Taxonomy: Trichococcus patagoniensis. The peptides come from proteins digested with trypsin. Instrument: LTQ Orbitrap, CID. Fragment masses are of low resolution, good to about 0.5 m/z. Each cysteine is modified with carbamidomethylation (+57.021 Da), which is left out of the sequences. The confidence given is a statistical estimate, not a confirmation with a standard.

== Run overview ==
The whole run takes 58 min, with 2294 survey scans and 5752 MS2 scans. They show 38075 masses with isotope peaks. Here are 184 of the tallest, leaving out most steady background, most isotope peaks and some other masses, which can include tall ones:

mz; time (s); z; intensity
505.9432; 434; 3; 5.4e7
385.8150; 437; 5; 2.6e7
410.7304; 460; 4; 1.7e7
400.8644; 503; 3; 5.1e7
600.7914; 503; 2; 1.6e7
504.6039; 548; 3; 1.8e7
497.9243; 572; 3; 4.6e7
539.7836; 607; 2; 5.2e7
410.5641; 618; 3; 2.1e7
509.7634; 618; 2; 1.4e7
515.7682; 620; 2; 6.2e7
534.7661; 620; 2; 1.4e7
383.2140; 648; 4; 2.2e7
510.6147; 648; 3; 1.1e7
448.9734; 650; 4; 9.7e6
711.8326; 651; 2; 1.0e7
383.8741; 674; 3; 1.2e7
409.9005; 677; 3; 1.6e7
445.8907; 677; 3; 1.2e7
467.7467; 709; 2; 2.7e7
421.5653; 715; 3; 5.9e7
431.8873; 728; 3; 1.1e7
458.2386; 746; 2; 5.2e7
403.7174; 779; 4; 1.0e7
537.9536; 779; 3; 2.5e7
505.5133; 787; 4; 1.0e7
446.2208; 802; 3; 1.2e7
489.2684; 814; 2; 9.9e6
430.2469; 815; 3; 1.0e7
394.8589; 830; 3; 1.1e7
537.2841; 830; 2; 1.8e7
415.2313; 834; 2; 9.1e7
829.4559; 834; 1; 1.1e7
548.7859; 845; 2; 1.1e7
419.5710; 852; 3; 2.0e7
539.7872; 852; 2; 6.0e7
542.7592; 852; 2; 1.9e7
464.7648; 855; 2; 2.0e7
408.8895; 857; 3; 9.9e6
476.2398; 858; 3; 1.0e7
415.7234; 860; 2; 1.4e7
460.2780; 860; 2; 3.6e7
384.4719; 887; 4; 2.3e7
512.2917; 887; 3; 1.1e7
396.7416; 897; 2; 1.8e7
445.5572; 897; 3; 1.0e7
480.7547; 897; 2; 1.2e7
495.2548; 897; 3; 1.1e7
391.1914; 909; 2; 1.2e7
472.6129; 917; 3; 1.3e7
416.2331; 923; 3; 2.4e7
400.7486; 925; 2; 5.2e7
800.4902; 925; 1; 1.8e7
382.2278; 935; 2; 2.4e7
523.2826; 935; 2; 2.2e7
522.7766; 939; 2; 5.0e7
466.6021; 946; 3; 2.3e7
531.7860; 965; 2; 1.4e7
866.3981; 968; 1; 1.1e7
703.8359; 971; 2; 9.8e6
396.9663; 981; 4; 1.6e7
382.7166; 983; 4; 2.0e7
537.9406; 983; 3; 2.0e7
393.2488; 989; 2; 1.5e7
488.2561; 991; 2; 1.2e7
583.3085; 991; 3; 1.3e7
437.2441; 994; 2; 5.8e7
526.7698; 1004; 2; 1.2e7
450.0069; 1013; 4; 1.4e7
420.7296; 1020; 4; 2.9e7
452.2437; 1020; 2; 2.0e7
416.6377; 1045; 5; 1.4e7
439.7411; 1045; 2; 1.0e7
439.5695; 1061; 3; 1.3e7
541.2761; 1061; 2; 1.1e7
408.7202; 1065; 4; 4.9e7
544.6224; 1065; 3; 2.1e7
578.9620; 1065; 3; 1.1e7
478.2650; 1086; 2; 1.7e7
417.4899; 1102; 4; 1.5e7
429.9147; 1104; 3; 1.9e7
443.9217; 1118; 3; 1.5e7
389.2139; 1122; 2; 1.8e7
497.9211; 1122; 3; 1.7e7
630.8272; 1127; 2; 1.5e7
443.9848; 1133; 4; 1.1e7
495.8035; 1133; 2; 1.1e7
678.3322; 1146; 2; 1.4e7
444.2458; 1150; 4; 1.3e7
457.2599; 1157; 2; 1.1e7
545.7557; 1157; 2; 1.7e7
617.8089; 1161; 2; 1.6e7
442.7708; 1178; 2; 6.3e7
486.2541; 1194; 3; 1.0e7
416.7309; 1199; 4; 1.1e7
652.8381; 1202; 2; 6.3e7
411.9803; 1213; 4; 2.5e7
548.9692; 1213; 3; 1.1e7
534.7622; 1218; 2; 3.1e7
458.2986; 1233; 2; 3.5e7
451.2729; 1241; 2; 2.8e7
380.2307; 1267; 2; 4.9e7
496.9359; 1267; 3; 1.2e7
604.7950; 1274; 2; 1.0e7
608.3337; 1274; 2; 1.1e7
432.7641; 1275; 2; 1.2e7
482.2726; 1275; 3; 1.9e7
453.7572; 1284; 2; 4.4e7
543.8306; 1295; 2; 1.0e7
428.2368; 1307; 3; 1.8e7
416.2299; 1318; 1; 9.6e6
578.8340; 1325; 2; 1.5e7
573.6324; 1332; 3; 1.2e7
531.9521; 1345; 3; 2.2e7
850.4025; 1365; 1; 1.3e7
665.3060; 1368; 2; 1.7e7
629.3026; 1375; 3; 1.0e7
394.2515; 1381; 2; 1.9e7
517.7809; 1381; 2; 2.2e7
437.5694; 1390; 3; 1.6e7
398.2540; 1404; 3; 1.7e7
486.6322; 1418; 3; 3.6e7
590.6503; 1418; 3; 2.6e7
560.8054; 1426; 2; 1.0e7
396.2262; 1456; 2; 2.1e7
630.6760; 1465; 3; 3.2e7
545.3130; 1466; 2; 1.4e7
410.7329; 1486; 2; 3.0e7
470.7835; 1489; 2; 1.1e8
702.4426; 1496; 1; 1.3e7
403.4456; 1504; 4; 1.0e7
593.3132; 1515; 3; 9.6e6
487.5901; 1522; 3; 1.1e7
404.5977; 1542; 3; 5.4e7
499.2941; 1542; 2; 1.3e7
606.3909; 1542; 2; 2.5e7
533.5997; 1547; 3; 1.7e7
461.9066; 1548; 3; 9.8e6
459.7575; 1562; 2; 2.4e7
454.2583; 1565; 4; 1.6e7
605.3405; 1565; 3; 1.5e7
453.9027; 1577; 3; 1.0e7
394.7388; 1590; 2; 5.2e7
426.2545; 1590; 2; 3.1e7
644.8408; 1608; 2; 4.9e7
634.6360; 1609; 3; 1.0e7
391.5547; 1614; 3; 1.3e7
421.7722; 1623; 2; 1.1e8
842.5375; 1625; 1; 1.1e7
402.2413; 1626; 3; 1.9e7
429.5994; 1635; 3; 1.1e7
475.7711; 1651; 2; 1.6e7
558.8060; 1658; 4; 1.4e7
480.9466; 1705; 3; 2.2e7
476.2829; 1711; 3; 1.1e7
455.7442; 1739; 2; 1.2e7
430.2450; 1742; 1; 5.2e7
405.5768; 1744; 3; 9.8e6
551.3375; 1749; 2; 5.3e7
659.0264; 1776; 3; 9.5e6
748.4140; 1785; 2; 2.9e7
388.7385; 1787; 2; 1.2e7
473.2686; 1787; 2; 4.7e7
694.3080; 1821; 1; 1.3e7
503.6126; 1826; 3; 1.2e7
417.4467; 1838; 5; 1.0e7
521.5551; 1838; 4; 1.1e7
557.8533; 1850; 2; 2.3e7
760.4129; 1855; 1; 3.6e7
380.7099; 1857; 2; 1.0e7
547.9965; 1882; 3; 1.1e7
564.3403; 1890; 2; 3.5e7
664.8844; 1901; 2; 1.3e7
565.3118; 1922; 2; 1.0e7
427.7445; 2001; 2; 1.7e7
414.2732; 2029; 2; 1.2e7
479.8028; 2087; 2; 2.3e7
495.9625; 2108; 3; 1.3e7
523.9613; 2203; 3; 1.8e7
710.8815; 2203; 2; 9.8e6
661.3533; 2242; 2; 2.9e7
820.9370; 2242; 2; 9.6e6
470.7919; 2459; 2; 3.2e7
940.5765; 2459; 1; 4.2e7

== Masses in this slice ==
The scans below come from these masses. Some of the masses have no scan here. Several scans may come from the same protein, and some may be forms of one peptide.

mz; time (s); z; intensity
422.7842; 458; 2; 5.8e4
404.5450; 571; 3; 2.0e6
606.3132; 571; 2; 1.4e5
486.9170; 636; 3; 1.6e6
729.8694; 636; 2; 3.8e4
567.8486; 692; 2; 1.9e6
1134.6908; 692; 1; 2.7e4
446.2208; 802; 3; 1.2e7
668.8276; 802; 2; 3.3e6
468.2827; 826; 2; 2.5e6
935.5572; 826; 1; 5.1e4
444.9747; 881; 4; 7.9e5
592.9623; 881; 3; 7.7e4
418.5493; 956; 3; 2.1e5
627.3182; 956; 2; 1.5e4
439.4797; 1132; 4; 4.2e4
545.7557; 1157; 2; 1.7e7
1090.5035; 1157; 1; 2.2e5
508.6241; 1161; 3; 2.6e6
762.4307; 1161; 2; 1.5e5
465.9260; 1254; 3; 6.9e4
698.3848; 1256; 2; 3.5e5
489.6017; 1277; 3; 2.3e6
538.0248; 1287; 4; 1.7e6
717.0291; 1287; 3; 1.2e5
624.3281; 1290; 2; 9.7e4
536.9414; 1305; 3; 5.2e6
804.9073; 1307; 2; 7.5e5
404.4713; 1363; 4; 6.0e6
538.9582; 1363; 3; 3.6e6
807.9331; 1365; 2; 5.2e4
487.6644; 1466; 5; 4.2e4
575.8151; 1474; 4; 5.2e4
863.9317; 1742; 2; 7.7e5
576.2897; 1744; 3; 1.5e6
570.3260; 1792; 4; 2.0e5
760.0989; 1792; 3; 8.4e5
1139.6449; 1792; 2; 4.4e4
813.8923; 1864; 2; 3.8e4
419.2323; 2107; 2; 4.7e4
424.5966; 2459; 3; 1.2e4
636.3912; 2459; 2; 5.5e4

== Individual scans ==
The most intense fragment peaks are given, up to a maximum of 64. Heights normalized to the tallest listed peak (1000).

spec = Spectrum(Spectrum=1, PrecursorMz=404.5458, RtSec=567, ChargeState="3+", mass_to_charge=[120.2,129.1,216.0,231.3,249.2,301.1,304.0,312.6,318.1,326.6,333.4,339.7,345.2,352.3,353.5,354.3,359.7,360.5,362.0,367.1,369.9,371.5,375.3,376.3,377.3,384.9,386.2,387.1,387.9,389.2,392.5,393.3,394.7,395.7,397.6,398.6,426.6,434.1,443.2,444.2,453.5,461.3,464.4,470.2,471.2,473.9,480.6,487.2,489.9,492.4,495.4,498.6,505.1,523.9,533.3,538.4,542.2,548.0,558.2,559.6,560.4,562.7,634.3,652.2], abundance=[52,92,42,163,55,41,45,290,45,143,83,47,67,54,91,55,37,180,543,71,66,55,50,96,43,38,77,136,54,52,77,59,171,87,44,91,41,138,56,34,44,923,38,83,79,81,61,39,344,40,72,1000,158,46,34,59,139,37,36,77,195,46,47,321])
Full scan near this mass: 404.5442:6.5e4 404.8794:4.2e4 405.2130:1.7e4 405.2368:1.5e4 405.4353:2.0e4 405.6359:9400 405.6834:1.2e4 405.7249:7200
Interpreted peaks:
  360.5 y3 +GRK
  461.3 y4 +T
  231.3 y4^2
  560.4 y5 +V
  434.1 y7^2 +CF
  498.6 y8^2 +E
  216.0 b2 +SK
  345.2 b3 +E
  505.1 b4 +C
  652.2 b5 +F
  326.6 b5^2
  376.3 b6^2 +V
  129.1 y1-18
  489.9 y8-18^2
  398.6 precursor-18^3
  120.2 imm F
Best candidate: SKECFVTGRK (0.99)
Protein: Large ribosomal subunit protein bL28 (rpmB, A0A2T5IAH3)

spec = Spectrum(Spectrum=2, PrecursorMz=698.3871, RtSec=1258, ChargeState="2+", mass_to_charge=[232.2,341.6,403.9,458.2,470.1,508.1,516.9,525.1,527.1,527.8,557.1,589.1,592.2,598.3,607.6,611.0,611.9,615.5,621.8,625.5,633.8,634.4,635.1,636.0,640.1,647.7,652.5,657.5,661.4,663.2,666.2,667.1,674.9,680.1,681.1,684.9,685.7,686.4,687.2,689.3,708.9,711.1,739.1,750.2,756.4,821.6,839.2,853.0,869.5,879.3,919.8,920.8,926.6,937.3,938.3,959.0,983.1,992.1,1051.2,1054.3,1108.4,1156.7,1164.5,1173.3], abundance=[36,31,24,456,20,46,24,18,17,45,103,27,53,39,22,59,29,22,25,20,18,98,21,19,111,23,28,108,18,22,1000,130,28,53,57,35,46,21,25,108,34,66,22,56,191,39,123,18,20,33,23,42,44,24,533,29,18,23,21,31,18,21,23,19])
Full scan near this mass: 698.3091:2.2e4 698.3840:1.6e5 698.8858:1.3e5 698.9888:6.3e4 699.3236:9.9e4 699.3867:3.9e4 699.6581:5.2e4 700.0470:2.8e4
Interpreted peaks:
  232.2 y2 +GR
  458.2 y4 +PE
  557.1 y5 +V
  756.4 y7 +AQ
  1054.3 y10 +QGI
  527.8 y10^2
  592.2 y11^2 +E
  470.1 b4
  640.1 b6 +GI
  839.2 b8 +AQ
  938.3 b9 +V
  1164.5 b11 +PE
  689.3 precursor-18^2
Best candidate: IVEQGIAQVPEGR (0.99)
Protein: Amino acid/amide ABC transporter ATP-binding protein 2 (HAAT family) (C8U37_106105, A0A2T5IMB4)

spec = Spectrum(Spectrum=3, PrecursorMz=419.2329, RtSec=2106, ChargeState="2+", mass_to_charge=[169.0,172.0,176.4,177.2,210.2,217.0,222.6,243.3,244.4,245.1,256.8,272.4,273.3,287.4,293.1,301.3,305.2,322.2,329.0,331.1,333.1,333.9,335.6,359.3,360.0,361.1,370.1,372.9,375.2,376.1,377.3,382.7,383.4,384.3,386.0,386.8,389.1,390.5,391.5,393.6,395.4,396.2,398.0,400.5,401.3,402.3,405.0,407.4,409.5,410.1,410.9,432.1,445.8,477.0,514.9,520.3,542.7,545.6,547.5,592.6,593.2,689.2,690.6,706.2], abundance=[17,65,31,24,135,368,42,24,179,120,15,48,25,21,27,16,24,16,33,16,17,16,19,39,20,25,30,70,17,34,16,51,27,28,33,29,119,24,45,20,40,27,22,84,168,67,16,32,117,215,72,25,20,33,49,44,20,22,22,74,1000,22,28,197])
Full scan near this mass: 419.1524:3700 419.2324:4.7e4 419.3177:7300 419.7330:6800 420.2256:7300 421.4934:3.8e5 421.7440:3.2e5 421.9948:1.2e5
Interpreted peaks:
  593.2 y5
  706.2 y6 +I
  245.1 b2 +MI
  217.0 a2
  410.1 precursor-18^2
Best candidate: MIFDLAK (0.85); none of these (0.15)
Protein: Glucokinase (C8U37_10717, A0A2T5ILJ1)

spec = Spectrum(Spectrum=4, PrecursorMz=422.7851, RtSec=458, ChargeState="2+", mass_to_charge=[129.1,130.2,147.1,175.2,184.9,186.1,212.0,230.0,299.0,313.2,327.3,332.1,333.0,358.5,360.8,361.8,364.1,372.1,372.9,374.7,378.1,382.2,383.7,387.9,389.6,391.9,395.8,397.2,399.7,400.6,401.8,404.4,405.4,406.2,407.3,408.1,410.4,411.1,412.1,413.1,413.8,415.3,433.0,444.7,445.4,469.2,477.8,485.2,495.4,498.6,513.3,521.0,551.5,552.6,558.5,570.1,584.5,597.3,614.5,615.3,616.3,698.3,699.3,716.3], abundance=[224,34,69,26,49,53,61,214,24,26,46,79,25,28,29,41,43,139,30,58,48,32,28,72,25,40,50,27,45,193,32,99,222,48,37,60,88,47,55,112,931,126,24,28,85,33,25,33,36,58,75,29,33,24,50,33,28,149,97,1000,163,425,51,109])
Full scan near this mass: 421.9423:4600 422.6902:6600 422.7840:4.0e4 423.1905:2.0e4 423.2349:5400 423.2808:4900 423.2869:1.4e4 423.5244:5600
Interpreted peaks:
  147.1 y1 +K
  332.1 y3 +GK
  445.4 y4 +L
  615.3 y6 +GI
  230.0 b2 +TK
  513.3 b5 +GIL
  698.3 b7 +GK
  129.1 y1-18
  212.0 b2-18
  382.2 b4-18
  372.1 y7^2 or a4
  413.8 precursor-18^2
  616.3 y6 iso1
  699.3 b7 iso1
Best candidate: TKGILGKK (0.99)
Protein: Large ribosomal subunit protein uL3 (rplC, A0A2T5IPA3)

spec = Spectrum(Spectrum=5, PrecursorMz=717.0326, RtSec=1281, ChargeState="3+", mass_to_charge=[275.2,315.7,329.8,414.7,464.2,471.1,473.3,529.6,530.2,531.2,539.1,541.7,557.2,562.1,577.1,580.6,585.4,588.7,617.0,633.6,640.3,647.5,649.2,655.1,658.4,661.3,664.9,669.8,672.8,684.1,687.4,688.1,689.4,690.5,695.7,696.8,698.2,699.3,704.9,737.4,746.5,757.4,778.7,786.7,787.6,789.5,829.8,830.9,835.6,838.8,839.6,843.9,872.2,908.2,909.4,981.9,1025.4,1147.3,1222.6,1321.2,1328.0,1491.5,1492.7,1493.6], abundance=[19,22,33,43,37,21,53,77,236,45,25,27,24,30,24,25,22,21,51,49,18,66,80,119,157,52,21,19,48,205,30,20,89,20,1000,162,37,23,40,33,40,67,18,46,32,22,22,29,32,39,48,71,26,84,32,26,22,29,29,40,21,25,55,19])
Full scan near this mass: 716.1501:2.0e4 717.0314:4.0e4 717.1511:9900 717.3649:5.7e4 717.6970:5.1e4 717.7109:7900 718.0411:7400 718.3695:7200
Interpreted peaks:
  473.3 y5
  530.2 y6 +G
  658.4 y7 +K
  329.8 y7^2
  757.4 y8 +V
  414.7 y9^2 +A
  464.2 y10^2 +V
  843.9 y17^2
  655.1 y19^3 +M[Oxidation]E
  1025.4 y20^2 +S
  577.1 b5
  1222.6 b11
  661.3 b12^2 +V
  746.5 b14^2 +AV
  649.2 y19-18^3
  684.1 y20^3 or y14-18^2
  531.2 y6 iso1
Best candidate: VSM[Oxidation]ENGMKTVEVAVKGPGSGR (0.99)
Protein: Small ribosomal subunit protein uS11 (rpsK, A0A2T5IP70)

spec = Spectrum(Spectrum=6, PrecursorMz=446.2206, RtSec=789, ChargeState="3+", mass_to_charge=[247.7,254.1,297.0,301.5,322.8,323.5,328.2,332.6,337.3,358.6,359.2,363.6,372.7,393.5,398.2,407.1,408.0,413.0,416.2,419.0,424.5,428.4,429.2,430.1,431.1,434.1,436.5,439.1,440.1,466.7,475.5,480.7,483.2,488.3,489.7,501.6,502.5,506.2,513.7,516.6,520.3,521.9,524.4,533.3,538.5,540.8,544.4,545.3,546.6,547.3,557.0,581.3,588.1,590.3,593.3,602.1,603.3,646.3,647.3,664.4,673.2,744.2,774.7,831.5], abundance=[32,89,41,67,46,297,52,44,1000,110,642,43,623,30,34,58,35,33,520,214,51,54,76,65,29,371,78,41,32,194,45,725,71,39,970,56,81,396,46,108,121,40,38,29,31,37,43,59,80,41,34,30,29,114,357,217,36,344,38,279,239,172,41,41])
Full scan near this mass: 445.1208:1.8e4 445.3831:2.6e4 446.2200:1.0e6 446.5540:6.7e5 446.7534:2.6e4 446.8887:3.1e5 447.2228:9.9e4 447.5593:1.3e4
Interpreted peaks:
  359.2 y3 +PSR
  506.2 y4 +F
  593.3 y5 +S
  664.4 y6 +A
  513.7 y10^2
  254.1 b2 +RP
  398.2 b4 +GS
  545.3 b5 +M[Oxidation]
  602.1 b6 +G
  673.2 b7 +A
  337.3 b7^2
  744.2 b8 +A
  372.7 b8^2
  416.2 b9^2 +S
  489.7 b10^2 +F
  480.7 b10-18^2
  603.3 b6 iso1
Best candidate: RPGSM[Oxidation]GAASFPSR (0.99)
Protein: Large ribosomal subunit protein uL3 (rplC, A0A2T5IPA3)

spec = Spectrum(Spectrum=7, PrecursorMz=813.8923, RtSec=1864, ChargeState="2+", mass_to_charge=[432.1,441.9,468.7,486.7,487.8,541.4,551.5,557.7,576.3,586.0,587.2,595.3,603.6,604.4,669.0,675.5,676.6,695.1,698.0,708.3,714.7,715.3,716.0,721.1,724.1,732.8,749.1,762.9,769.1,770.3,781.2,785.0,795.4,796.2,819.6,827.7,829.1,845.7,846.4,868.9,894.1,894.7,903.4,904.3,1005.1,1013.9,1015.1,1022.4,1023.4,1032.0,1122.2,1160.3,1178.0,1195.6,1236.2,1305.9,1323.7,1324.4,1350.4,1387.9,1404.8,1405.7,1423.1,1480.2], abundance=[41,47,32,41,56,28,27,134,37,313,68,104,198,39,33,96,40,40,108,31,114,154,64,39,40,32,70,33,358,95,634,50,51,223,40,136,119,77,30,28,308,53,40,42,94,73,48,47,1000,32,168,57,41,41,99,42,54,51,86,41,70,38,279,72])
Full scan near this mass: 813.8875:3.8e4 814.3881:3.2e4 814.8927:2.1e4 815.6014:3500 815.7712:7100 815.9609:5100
Interpreted peaks:
  432.1 y4
  595.3 y5 +Y
  724.1 y6 +E
  781.2 y7 +G
  894.1 y8 +L
  1023.4 y9 +E
  1122.2 y10 +V
  1236.2 y11 +N
  1350.4 y12 +N
  675.5 y12^2
  749.1 y13^2 +F
  1032.0 b9
  1324.4 b11 +YE
  1005.1 y9-18
  487.8 b4-17
  586.0 b5-18
  829.1 b7-17
Best candidate: EFNNVELGEYEVGK (0.99)
Protein: Large ribosomal subunit protein uL3 (rplC, A0A2T5IPA3)

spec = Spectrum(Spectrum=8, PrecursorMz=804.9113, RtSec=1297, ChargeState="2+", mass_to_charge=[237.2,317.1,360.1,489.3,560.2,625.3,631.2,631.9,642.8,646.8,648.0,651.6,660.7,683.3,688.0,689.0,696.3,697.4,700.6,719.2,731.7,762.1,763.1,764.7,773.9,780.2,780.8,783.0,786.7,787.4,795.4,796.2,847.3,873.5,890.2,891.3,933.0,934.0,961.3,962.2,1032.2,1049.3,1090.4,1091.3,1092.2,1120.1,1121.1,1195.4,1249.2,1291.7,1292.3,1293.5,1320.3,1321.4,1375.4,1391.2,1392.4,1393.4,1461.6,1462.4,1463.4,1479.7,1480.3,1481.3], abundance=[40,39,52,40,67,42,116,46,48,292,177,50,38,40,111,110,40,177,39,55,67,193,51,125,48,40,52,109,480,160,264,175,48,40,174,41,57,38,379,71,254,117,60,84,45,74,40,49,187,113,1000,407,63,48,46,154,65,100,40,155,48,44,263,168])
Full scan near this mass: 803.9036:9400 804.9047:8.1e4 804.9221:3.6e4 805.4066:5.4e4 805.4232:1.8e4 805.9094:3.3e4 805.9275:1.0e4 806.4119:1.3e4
Interpreted peaks:
  360.1 y4
  762.1 y8
  890.2 y9 +Q
  961.3 y10 +A
  1195.4 y12 +YA
  1292.3 y13 +P
  646.8 y13^2
  1393.4 y14 +T
  697.4 y14^2
  1480.3 y15 +S
  719.2 b7
  847.3 b8 +Q
  1049.3 b10 +MA
  1120.1 b11 +A
  1249.2 b12 +E
  1320.3 b13 +A
  1391.2 b14 +A
  1462.4 b15 +A
  1375.4 y14-18
  631.2 y7 or b6-17
  1032.2 y11 or b10-17
  763.1 y8 iso1
  891.3 y9 iso1
  962.2 y10 iso1
  1121.1 b11 iso1
  1293.5 y13 iso1
  1321.4 b13 iso1
  1392.4 b14 iso1
  1481.3 y15 iso1
Best candidate: KSTPYAAQMAAEAAAK (0.99)
Protein: Small ribosomal subunit protein uS11 (rpsK, A0A2T5IP70)

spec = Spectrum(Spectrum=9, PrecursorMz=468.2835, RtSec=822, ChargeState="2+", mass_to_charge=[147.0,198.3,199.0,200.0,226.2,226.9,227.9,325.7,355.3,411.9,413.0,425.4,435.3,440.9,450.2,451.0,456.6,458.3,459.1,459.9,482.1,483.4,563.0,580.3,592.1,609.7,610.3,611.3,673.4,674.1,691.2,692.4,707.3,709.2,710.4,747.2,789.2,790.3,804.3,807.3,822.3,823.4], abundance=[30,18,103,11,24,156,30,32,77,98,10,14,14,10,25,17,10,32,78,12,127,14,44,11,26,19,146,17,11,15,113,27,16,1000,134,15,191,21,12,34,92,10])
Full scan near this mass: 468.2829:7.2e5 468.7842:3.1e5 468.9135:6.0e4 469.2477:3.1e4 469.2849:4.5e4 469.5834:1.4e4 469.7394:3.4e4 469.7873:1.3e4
Interpreted peaks:
  147.0 y1 +K
  482.1 y4 +GYD
  610.3 y5 +K
  709.2 y6 +V
  355.3 y6^2
  822.3 y7 +I
  411.9 y7^2
  226.9 b2 +II
  789.2 b7
  592.1 y5-18
  691.2 y6-18
  199.0 a2
  459.1 precursor-18^2
  611.3 y5 iso1
  790.3 b7 iso1
  823.4 y7 iso1
Best candidate: IIVKGYDK (0.99)
Protein: Large ribosomal subunit protein uL6 (rplF, A0A2T5IP81)

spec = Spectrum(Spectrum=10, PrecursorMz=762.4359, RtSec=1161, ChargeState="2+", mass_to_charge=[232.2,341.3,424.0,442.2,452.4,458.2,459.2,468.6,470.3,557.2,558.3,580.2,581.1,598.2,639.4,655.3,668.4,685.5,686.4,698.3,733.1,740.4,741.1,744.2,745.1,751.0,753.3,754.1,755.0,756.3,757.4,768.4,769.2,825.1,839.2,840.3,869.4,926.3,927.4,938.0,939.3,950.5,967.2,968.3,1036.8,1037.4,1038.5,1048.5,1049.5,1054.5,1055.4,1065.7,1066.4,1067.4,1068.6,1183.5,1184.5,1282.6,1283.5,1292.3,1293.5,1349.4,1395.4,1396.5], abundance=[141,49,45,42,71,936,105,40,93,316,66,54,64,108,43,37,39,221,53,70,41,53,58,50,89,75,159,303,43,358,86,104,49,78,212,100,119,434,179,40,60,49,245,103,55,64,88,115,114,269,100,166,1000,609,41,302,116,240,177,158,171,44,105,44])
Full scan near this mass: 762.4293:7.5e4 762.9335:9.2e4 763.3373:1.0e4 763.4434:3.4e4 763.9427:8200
Compared with scan 2, this peptide measures about 128.10 Da heavier. Recurring here: scan 2's y2, y4, y5, y7 and y10. Shifted by that mass: scan 2's b4 to 598.2 (b5 here), b6 to 768.4 (b7 here), b9 to 1066.4 (b10 here).
Interpreted peaks:
  232.2 y2 +GR
  458.2 y4 +PE
  557.2 y5 +V
  685.5 y6 +Q
  756.3 y7 +A
  869.4 y8 +I
  926.3 y9 +G
  1054.5 y10 +Q
  1183.5 y11 +E
  1282.6 y12 +V
  698.3 y13^2 +I
  341.3 b3 +KIV
  470.3 b4 +E
  598.2 b5 +Q
  655.3 b6 +G
  768.4 b7 +I
  1066.4 b10 +AQV
  1037.4 y10-17
  580.2 b5-18
  581.1 b5-17
  950.5 b9-17
  1048.5 b10-18
  442.2 a4
  740.4 a7
  1038.5 a10
  753.3 precursor-18^2
  459.2 y4 iso1
  558.3 y5 iso1
  686.4 y6 iso1
  757.4 y7 iso1
  769.2 b7 iso1
  927.4 y9 iso1
  1055.4 y10 iso1
  1067.4 b10 iso1
  1184.5 y11 iso1
  1283.5 y12 iso1
Best candidate: KIVEQGIAQVPEGR (0.99)
Protein: Amino acid/amide ABC transporter ATP-binding protein 2 (HAAT family) (C8U37_106105, A0A2T5IMB4)

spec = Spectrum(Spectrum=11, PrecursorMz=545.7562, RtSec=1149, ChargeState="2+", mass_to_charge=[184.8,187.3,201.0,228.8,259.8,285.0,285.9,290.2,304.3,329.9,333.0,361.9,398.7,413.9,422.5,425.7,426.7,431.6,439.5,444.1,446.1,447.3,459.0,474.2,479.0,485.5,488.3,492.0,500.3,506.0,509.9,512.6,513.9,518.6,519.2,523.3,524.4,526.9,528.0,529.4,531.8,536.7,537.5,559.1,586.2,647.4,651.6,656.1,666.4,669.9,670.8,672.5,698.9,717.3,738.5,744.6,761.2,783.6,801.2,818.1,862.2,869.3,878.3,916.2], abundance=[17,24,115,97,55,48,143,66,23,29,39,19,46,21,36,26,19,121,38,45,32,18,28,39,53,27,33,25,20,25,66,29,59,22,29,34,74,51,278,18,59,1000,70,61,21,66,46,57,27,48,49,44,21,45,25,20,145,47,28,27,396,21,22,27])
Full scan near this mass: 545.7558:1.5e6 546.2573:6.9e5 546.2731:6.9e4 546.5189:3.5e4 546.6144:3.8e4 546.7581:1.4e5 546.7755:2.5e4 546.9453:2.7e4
Interpreted peaks:
  290.2 y2 +DR
  761.2 y6
  862.2 y7 +T
  431.6 y7^2
  228.8 b2 +DL
  329.9 b3 +T
  444.1 b4 +N
  559.1 b5 +D
  801.2 b7 +EL
  916.2 b8 +D
  201.0 a2
  536.7 precursor-18^2
Best candidate: DLTNDELDR (0.99)
Protein: Small ribosomal subunit protein uS13 (rpsM, A0A2T5IP93)

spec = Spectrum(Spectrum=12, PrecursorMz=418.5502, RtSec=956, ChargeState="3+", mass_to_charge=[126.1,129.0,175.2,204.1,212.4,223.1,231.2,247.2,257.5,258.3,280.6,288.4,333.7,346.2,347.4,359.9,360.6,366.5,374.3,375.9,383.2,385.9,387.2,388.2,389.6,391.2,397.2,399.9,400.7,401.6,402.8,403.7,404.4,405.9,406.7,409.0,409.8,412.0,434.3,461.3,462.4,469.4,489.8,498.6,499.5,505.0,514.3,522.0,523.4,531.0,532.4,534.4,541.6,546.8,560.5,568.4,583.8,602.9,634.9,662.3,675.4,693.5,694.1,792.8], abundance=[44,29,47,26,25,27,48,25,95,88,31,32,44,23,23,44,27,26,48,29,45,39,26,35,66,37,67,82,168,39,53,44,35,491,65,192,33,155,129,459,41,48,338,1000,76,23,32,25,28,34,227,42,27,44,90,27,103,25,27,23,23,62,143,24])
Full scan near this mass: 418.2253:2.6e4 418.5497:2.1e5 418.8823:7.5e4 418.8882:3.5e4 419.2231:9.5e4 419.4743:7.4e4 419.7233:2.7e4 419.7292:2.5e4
Relative to scan 1, this peptide measures about 42.01 Da heavier. Recurring here: scan 1's y4, y5, y7^2 and y8^2. Shifted by that mass: scan 1's b2 to 258.3, b3 to 387.2.
Interpreted peaks:
  461.3 y4
  560.5 y5 +V
  434.3 y7^2 +CF
  498.6 y8^2 +E
  258.3 b2 +[Acetyl]-SK
  387.2 b3 +E
  489.8 y8-18^2
  462.4 y4 iso1
Best candidate: [Acetyl]-SKECFVTGRK (0.90); SK[Acetyl]ECFVTGRK (0.10)
Localization is not certain.
Protein: Large ribosomal subunit protein bL28 (rpmB, A0A2T5IAH3)

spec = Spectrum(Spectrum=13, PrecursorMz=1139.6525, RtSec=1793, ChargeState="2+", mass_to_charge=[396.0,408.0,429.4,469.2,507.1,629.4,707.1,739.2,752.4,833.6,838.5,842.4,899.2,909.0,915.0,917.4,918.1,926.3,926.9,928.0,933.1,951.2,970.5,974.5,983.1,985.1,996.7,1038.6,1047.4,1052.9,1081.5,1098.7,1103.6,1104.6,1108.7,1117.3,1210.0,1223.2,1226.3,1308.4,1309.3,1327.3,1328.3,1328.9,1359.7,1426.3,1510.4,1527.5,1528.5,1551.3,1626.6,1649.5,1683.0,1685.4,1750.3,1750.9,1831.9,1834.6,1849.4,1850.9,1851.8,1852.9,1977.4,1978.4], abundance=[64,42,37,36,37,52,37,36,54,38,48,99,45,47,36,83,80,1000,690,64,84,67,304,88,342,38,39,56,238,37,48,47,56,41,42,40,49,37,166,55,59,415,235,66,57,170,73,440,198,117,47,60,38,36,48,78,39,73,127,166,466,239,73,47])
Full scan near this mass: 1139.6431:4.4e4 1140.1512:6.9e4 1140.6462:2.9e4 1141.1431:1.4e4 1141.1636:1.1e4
Interpreted peaks:
  629.4 y6
  970.5 y10
  1098.7 y11 +Q
  1226.3 y12 +Q
  1327.3 y13 +T
  1527.5 y15 +TV
  1626.6 y16 +V
  842.4 y17^2 +G
  1851.8 y19 +PA
  926.3 y19^2
  983.1 y20^2 +I
  1047.4 y21^2 +E
  951.2 b10
  1308.4 b13 +TQQ
  1750.9 b18
  1081.5 y11-17
  917.4 y19-18^2
  1831.9 b19-18
  974.5 y20-18^2 or y20-17^2
  1328.3 y13 iso1
  1528.5 y15 iso1
  1852.9 y19 iso1
Best candidate: AIEIPAGVTVTQQGNAVTVKGPK (0.99)
Protein: Large ribosomal subunit protein uL6 (rplF, A0A2T5IP81)

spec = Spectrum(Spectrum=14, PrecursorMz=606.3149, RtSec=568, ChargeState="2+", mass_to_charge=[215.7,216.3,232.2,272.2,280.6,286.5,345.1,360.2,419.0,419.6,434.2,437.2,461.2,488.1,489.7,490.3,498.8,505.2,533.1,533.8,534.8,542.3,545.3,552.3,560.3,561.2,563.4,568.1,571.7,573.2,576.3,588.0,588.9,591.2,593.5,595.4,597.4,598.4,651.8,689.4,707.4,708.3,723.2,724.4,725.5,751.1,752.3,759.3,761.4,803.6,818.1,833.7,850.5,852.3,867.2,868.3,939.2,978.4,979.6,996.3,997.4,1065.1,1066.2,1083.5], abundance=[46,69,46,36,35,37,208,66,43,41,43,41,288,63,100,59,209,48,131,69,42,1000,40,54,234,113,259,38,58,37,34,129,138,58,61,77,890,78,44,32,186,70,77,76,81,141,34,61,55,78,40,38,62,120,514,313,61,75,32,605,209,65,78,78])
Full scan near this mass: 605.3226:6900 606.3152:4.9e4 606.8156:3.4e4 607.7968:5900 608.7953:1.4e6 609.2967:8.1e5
Same neutral mass as scan 1, in a different charge state and at about the same time. Recurring here: scan 1's b3, b4, y3, y4, y5 and y8^2.
Interpreted peaks:
  360.2 y3 +GRK
  461.2 y4 +T
  560.3 y5 +V
  707.4 y6 +F
  867.2 y7 +C
  996.3 y8 +E
  498.8 y8^2
  345.1 b3 +SKE
  505.2 b4 +C
  751.1 b6 +FV
  852.3 b7 +T
  533.1 b9^2 +GR
  689.4 y6-18
  978.4 y8-18
  489.7 y8-18^2
  488.1 b4-17
  597.4 precursor-18^2
  561.2 y5 iso1
  708.3 y6 iso1
  752.3 b6 iso1
  868.3 y7 iso1
  997.4 y8 iso1
Best candidate: SKECFVTGRK (0.99)
Protein: Large ribosomal subunit protein bL28 (rpmB, A0A2T5IAH3)

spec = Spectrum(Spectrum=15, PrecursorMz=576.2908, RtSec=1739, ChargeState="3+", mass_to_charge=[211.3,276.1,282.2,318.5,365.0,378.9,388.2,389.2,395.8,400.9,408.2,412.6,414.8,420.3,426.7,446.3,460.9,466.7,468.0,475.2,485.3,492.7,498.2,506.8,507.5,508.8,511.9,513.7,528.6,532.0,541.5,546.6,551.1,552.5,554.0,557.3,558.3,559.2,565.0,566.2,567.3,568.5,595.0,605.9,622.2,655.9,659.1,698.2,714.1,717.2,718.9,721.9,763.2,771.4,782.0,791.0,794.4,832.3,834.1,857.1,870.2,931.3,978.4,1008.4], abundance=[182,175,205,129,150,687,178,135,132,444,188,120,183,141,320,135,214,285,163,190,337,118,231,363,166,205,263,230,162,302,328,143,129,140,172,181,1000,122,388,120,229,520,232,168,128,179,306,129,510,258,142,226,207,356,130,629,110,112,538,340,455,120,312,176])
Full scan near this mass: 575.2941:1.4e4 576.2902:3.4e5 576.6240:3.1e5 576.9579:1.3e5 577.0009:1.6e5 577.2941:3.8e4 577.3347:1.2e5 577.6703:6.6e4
Interpreted peaks:
  714.1 y6
  870.2 y8 +GV
  485.3 y9^2 +V
  771.4 y14^2
  511.9 b5
  659.1 b6 +M[Oxidation]
  857.1 b8 +VV
  507.5 b10^2 +GV
  717.2 b14^2
  791.0 b15^2 +M[Oxidation]
  498.2 b10-18^2 or y4
Best candidate: ALVNNM[Oxidation]VVGVSEGFM[Oxidation]K (0.99)
Protein: Large ribosomal subunit protein uL6 (rplF, A0A2T5IP81)

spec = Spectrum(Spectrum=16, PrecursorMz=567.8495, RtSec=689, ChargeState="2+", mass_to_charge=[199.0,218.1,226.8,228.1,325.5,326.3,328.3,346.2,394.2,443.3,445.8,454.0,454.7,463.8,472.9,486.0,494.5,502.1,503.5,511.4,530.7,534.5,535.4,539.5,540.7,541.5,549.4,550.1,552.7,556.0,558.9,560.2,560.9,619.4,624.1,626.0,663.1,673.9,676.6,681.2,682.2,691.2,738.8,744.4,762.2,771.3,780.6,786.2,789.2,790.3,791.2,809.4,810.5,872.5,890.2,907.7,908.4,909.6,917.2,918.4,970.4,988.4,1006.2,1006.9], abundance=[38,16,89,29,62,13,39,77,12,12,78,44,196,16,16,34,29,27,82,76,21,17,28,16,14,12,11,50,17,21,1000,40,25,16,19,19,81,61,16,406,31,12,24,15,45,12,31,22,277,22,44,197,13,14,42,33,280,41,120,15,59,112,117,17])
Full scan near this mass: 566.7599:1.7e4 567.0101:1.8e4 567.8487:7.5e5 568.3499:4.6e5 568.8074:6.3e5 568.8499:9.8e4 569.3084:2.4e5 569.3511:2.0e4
Relative to scan 9, the neutral mass is about 199.13 Da heavier. Recurring here: that scan's b2 and b7. Shifted by that mass, divided by the ion's charge: that scan's y1 to 346.2 (y3 here), y4 to 681.2 (y6 here), y5 to 809.4 (y7 here), y6 to 908.4 (y8 here), y6^2 to 454.7 (y8^2 here).
Interpreted peaks:
  346.2 y3 +KAK
  681.2 y6 +GYD
  809.4 y7 +K
  908.4 y8 +V
  454.7 y8^2
  226.8 b2 +II
  454.0 b4 +VK
  789.2 b7 +GYD
  917.2 b8 +K
  988.4 b9 +A
  663.1 y6-18
  791.2 y7-18
  970.4 b9-18
  199.0 a2
  558.9 precursor-18^2
  682.2 y6 iso1
  790.3 b7 iso1
  810.5 y7 iso1
  918.4 b8 iso1
Best candidate: IIVKGYDKAK (0.99)
Protein: Large ribosomal subunit protein uL6 (rplF, A0A2T5IP81)

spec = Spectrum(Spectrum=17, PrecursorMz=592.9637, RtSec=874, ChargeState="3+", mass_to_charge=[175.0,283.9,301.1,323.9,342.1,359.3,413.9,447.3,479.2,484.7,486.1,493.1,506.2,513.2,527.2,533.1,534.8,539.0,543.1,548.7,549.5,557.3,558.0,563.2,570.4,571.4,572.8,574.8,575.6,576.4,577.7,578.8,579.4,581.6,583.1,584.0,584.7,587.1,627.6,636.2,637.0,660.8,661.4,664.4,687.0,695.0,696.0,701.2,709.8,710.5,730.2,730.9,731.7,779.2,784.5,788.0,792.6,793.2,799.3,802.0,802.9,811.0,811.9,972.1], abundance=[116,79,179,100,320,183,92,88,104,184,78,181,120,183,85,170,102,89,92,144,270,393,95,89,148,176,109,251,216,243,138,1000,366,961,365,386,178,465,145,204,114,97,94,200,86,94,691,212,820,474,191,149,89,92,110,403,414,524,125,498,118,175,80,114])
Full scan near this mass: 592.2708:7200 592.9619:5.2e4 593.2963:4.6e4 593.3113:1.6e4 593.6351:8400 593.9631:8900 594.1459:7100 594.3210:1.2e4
Relative to scan 6, this peptide measures about 440.23 Da heavier. The peaks in common include scan 6's y3 and y6. Moved by the same mass, divided by the ion's charge: scan 6's b7^2 to 557.3 (b10^2 here), b10^2 to 709.8 (b13^2 here).
Interpreted peaks:
  175.0 y1 +R
  359.3 y3 +PS
  664.4 y6 +ASF
  792.6 y8 +GA
  583.1 y12^2
  660.8 y13^2 +R
  301.1 b2 +YH
  557.3 b10^2
  709.8 b13^2 +ASF
  802.0 b15^2 +PS
  576.4 y5-17
  584.0 b11-18^2
  627.6 b12-18^2
  793.2 b15-18^2
  587.1 precursor-18^3
Best candidate: YHRRPGSMGAASFPSR (0.99)
Protein: Large ribosomal subunit protein uL3 (rplC, A0A2T5IPA3)

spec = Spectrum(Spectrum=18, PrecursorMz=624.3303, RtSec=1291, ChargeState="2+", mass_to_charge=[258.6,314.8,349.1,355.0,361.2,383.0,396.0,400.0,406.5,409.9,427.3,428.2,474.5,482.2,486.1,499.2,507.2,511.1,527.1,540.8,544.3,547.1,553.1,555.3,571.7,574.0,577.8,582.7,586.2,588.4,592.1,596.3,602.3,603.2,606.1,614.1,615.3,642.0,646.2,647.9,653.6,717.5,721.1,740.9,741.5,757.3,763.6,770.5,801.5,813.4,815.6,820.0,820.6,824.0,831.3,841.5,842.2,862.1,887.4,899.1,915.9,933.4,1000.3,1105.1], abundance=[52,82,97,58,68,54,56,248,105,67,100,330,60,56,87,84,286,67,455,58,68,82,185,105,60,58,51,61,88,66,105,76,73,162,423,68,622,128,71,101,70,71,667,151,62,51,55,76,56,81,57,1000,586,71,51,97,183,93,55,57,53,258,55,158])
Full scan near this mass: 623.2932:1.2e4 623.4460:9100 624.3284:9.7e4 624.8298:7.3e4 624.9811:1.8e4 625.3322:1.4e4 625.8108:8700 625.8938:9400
Interpreted peaks:
  349.1 y3 +TTK
  507.2 y5 +TG
  606.1 y6 +V
  721.1 y7 +D
  361.2 y7^2
  820.0 y8 +V
  933.4 y9 +I
  1105.1 y11 +GD
  553.1 y11^2
  314.8 b4
  428.2 b5 +I
  527.1 b6 +V
  642.0 b7 +D
  842.2 b9 +VT
  899.1 b10 +G
  1000.3 b11 +T
  409.9 b5-18
  400.0 a5
  614.1 a7
  615.3 precursor-18^2
Best candidate: AAGDIVDVTGTTK (0.99)
Protein: Large ribosomal subunit protein uL3 (rplC, A0A2T5IPA3)

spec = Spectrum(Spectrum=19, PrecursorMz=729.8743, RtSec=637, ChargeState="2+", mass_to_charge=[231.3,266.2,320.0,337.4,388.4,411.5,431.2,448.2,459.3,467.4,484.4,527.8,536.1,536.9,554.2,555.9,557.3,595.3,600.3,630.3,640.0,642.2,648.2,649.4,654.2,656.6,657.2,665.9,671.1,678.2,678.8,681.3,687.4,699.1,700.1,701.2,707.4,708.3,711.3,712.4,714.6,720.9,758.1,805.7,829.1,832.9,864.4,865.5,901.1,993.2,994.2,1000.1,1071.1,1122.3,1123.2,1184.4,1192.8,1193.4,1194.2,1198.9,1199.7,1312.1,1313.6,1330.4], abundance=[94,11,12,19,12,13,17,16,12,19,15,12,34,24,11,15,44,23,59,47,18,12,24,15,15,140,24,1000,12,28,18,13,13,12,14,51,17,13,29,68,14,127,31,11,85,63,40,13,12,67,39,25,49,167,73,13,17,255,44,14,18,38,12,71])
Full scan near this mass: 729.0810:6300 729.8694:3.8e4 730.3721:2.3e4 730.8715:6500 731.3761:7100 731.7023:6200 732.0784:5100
Interpreted peaks:
  701.2 y7
  993.2 y9 +EY
  1122.3 y10 +E
  1193.4 y11 +A
  1330.4 y12 +H
  665.9 y12^2
  595.3 b5
  758.1 b6 +Y
  829.1 b7 +A
  1000.1 b9 +GN
  1071.1 b10 +A
  536.1 b10^2
  600.3 b11^2 +Q
  656.6 b12^2 or y12-18^2
  720.9 precursor-18^2
  994.2 y9 iso1
  1123.2 y10 iso1
Best candidate: KHAEEYAGNAQLK (0.99)
Protein: Glucokinase (C8U37_10717, A0A2T5ILJ1)

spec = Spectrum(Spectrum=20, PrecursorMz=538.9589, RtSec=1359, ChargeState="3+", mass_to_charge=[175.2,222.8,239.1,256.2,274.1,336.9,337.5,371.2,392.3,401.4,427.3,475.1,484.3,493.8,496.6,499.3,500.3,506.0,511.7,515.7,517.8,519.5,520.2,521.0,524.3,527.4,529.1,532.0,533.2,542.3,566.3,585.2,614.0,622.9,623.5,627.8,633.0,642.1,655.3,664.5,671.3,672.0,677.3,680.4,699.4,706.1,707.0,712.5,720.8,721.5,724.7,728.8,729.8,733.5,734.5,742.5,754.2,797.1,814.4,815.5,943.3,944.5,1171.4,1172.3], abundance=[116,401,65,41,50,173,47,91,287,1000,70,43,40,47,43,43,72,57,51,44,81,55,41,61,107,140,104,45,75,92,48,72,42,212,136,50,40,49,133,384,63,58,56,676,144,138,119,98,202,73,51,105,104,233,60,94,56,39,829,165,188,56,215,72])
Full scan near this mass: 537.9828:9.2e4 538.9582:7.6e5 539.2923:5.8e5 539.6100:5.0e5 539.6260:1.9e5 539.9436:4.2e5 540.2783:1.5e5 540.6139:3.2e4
Interpreted peaks:
  175.2 y1 +R
  222.8 y3^2 +RI
  336.9 y5^2 +LD
  401.4 y6^2 +E
  515.7 y8^2 +ND
  566.3 y9^2 +T
  622.9 y10^2 +L
  680.4 y11^2 +D
  256.2 b2 +VR
  371.2 b3 +D
  484.3 b4 +L
  585.2 b5 +T
  699.4 b6 +N
  814.4 b7 +D
  943.3 b8 +E
  529.1 b9^2 +L
  1171.4 b10 +D
  664.5 b11^2 +R
  720.8 b12^2 +I
  427.3 y3-17
  542.3 y4-17
  392.3 y6-18^2
  239.1 b2-17
  655.3 y5-17 or b11-18^2
  815.5 b7 iso1
  944.5 b8 iso1
  1172.3 b10 iso1
Best candidate: VRDLTNDELDRIR (0.99)
Protein: Small ribosomal subunit protein uS13 (rpsM, A0A2T5IP93)

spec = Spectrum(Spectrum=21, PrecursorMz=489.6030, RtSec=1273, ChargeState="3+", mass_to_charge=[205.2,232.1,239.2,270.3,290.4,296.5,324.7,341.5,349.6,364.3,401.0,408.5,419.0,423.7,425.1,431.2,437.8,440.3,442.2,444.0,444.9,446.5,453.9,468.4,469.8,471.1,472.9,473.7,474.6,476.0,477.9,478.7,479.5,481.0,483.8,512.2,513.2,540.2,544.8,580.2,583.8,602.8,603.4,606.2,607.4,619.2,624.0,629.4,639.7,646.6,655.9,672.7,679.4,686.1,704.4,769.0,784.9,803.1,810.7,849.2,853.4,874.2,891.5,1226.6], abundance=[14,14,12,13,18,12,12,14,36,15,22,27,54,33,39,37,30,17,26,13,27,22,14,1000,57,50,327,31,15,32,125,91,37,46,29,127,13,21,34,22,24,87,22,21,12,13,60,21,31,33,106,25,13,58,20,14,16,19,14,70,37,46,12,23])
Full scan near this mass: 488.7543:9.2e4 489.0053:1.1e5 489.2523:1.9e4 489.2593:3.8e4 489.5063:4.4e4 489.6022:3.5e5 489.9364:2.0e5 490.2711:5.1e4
Interpreted peaks:
  477.9 y8^2
  655.9 y11^2 +LIE
  512.2 b4
  544.8 b9^2
  483.8 precursor-18^3
  513.2 b4 iso1
Best candidate: RLIEIGSYRGM[Oxidation]R (0.60); none of these (0.40)
Protein: Small ribosomal subunit protein uS13 (rpsM, A0A2T5IP93), if the peptide is right

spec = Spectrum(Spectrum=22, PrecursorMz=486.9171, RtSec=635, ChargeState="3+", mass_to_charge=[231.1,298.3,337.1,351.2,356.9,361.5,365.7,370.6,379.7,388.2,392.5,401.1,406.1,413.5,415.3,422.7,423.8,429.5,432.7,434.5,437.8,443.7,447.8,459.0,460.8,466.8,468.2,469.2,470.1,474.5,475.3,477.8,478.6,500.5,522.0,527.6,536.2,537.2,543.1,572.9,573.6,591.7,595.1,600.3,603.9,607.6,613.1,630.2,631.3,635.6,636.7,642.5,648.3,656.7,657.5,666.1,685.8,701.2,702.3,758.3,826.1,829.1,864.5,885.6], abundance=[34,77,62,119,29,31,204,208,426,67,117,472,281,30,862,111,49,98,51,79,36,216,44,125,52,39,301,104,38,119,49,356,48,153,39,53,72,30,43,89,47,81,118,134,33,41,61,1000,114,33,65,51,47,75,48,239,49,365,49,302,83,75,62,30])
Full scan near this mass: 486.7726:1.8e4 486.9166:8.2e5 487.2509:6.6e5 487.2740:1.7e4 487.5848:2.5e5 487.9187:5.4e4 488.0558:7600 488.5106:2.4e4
Same neutral mass as scan 19, in a different charge state and at about the same time. Shared peaks include scan 19's b5, b6, b7, b10^2, b11^2, y7 and y12^2.
Interpreted peaks:
  388.2 y3 +QLK
  459.0 y4 +A
  630.2 y6 +GN
  701.2 y7 +A
  351.2 y7^2
  666.1 y12^2
  337.1 b3 +KHA
  595.1 b5 +EE
  758.3 b6 +Y
  379.7 b6^2
  829.1 b7 +A
  415.3 b7^2
  443.7 b8^2 +G
  500.5 b9^2 +N
  536.2 b10^2 +A
  600.3 b11^2 +Q
  370.6 b6-18^2
  406.1 b7-18^2
  591.7 b11-17^2 or b11-18^2
  631.3 y6 iso1
  702.3 y7 iso1
Best candidate: KHAEEYAGNAQLK (0.99)
Protein: Glucokinase (C8U37_10717, A0A2T5ILJ1)

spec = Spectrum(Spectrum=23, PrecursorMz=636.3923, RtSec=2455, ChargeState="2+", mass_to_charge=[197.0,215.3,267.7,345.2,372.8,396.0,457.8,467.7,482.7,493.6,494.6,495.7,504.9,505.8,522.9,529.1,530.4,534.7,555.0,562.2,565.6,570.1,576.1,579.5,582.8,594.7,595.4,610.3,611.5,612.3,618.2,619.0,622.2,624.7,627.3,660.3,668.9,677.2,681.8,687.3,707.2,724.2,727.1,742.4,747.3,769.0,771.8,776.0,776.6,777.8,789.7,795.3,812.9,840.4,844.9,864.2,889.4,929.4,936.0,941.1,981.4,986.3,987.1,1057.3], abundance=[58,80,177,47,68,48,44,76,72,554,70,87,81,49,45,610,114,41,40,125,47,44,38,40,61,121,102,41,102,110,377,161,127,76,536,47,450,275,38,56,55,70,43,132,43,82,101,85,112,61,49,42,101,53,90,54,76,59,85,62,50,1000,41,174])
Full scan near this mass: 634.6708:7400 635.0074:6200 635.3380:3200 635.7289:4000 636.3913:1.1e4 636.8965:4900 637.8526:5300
Interpreted peaks:
  530.4 y6
  677.2 y7 +F
  776.6 y8 +V
  889.4 y9 +L
  986.3 y10 +P
  493.6 y10^2
  529.1 y11^2 +A
  215.3 b2 +IT
  595.4 b6
  742.4 b7 +F
  660.3 y7-17
  197.0 b2-18
  627.3 precursor-18^2
  987.1 y10 iso1
Best candidate: ITAPLVFAGAIAK (0.99)
Protein: Chorismate synthase (aroC, A0A2T5IN05)

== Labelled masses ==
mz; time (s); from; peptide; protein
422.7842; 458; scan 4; TKGILGKK; rplC
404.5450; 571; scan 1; SKECFVTGRK; rpmB
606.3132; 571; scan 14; SKECFVTGRK; rpmB
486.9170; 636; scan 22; KHAEEYAGNAQLK; Glucokinase (A0A2T5ILJ1)
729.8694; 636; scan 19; KHAEEYAGNAQLK; Glucokinase (A0A2T5ILJ1)
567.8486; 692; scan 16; IIVKGYDKAK; rplF
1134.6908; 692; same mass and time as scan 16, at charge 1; IIVKGYDKAK; rplF
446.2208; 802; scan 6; RPGSM[Oxidation]GAASFPSR; rplC
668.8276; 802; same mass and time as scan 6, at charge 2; RPGSM[Oxidation]GAASFPSR; rplC
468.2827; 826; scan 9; IIVKGYDK; rplF
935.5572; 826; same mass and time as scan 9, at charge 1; IIVKGYDK; rplF
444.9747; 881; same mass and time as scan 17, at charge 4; YHRRPGSMGAASFPSR; rplC
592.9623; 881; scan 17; YHRRPGSMGAASFPSR; rplC
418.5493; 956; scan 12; [Acetyl]-SKECFVTGRK (site uncertain); rpmB
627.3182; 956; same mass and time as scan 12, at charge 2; [Acetyl]-SKECFVTGRK (site uncertain); rpmB
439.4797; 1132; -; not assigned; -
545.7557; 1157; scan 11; DLTNDELDR; rpsM
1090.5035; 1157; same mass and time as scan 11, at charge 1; DLTNDELDR; rpsM
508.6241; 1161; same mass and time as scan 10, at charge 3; KIVEQGIAQVPEGR; Amino acid/amide ABC transporter ATP-binding protein 2 (HAAT family) (A0A2T5IMB4)
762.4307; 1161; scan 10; KIVEQGIAQVPEGR; Amino acid/amide ABC transporter ATP-binding protein 2 (HAAT family) (A0A2T5IMB4)
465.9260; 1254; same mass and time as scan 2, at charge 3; IVEQGIAQVPEGR; Amino acid/amide ABC transporter ATP-binding protein 2 (HAAT family) (A0A2T5IMB4)
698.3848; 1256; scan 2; IVEQGIAQVPEGR; Amino acid/amide ABC transporter ATP-binding protein 2 (HAAT family) (A0A2T5IMB4)
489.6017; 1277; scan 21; RLIEIGSYRGM[Oxidation]R (uncertain); rpsM, if the peptide is right
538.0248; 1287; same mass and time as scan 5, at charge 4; VSM[Oxidation]ENGMKTVEVAVKGPGSGR; rpsK
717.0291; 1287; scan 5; VSM[Oxidation]ENGMKTVEVAVKGPGSGR; rpsK
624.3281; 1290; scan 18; AAGDIVDVTGTTK; rplC
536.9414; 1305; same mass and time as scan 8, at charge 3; KSTPYAAQMAAEAAAK; rpsK
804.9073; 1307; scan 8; KSTPYAAQMAAEAAAK; rpsK
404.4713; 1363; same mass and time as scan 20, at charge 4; VRDLTNDELDRIR; rpsM
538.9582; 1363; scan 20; VRDLTNDELDRIR; rpsM
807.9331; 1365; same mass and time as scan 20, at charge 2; VRDLTNDELDRIR; rpsM
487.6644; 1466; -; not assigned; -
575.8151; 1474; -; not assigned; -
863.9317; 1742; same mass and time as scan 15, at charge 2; ALVNNM[Oxidation]VVGVSEGFM[Oxidation]K; rplF
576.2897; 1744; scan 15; ALVNNM[Oxidation]VVGVSEGFM[Oxidation]K; rplF
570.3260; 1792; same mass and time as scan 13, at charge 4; AIEIPAGVTVTQQGNAVTVKGPK; rplF
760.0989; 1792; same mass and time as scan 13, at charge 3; AIEIPAGVTVTQQGNAVTVKGPK; rplF
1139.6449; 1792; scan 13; AIEIPAGVTVTQQGNAVTVKGPK; rplF
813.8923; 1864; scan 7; EFNNVELGEYEVGK; rplC
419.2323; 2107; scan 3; MIFDLAK; Glucokinase (A0A2T5ILJ1)
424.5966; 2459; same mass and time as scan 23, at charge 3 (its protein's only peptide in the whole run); ITAPLVFAGAIAK; aroC (rests on one peptide)
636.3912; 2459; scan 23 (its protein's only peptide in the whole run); ITAPLVFAGAIAK; aroC (rests on one peptide)

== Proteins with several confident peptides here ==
- Scans 2 and 10: 2 peptides of Amino acid/amide ABC transporter ATP-binding protein 2 (HAAT family) (C8U37_106105, A0A2T5IMB4). These scans cover residues 72-85 of its 234 residues.
- Scans 3, 19 and 22: 2 peptides of Glucokinase (C8U37_10717, A0A2T5ILJ1). These scans cover residues 199-211 and 224-230 of its 322 residues.
- Scans 4, 6, 7, 17 and 18: 5 peptides of Large ribosomal subunit protein uL3 (rplC, A0A2T5IPA3). These scans cover residues 2-9, 82-95, 103-115 and 139-154 of its 212 residues.
- Scans 5 and 8: 2 peptides of Small ribosomal subunit protein uS11 (rpsK, A0A2T5IP70). These scans cover residues 56-92 of its 128 residues.
- Scans 9, 13, 15 and 16: 4 peptides of Large ribosomal subunit protein uL6 (rplF, A0A2T5IP81). These scans cover residues 8-30, 70-85 and 131-140 of its 178 residues.
- Scans 11 and 20: 2 peptides of Small ribosomal subunit protein uS13 (rpsM, A0A2T5IP93). These scans cover residues 45-57 of its 121 residues. Scan 21 may belong here too.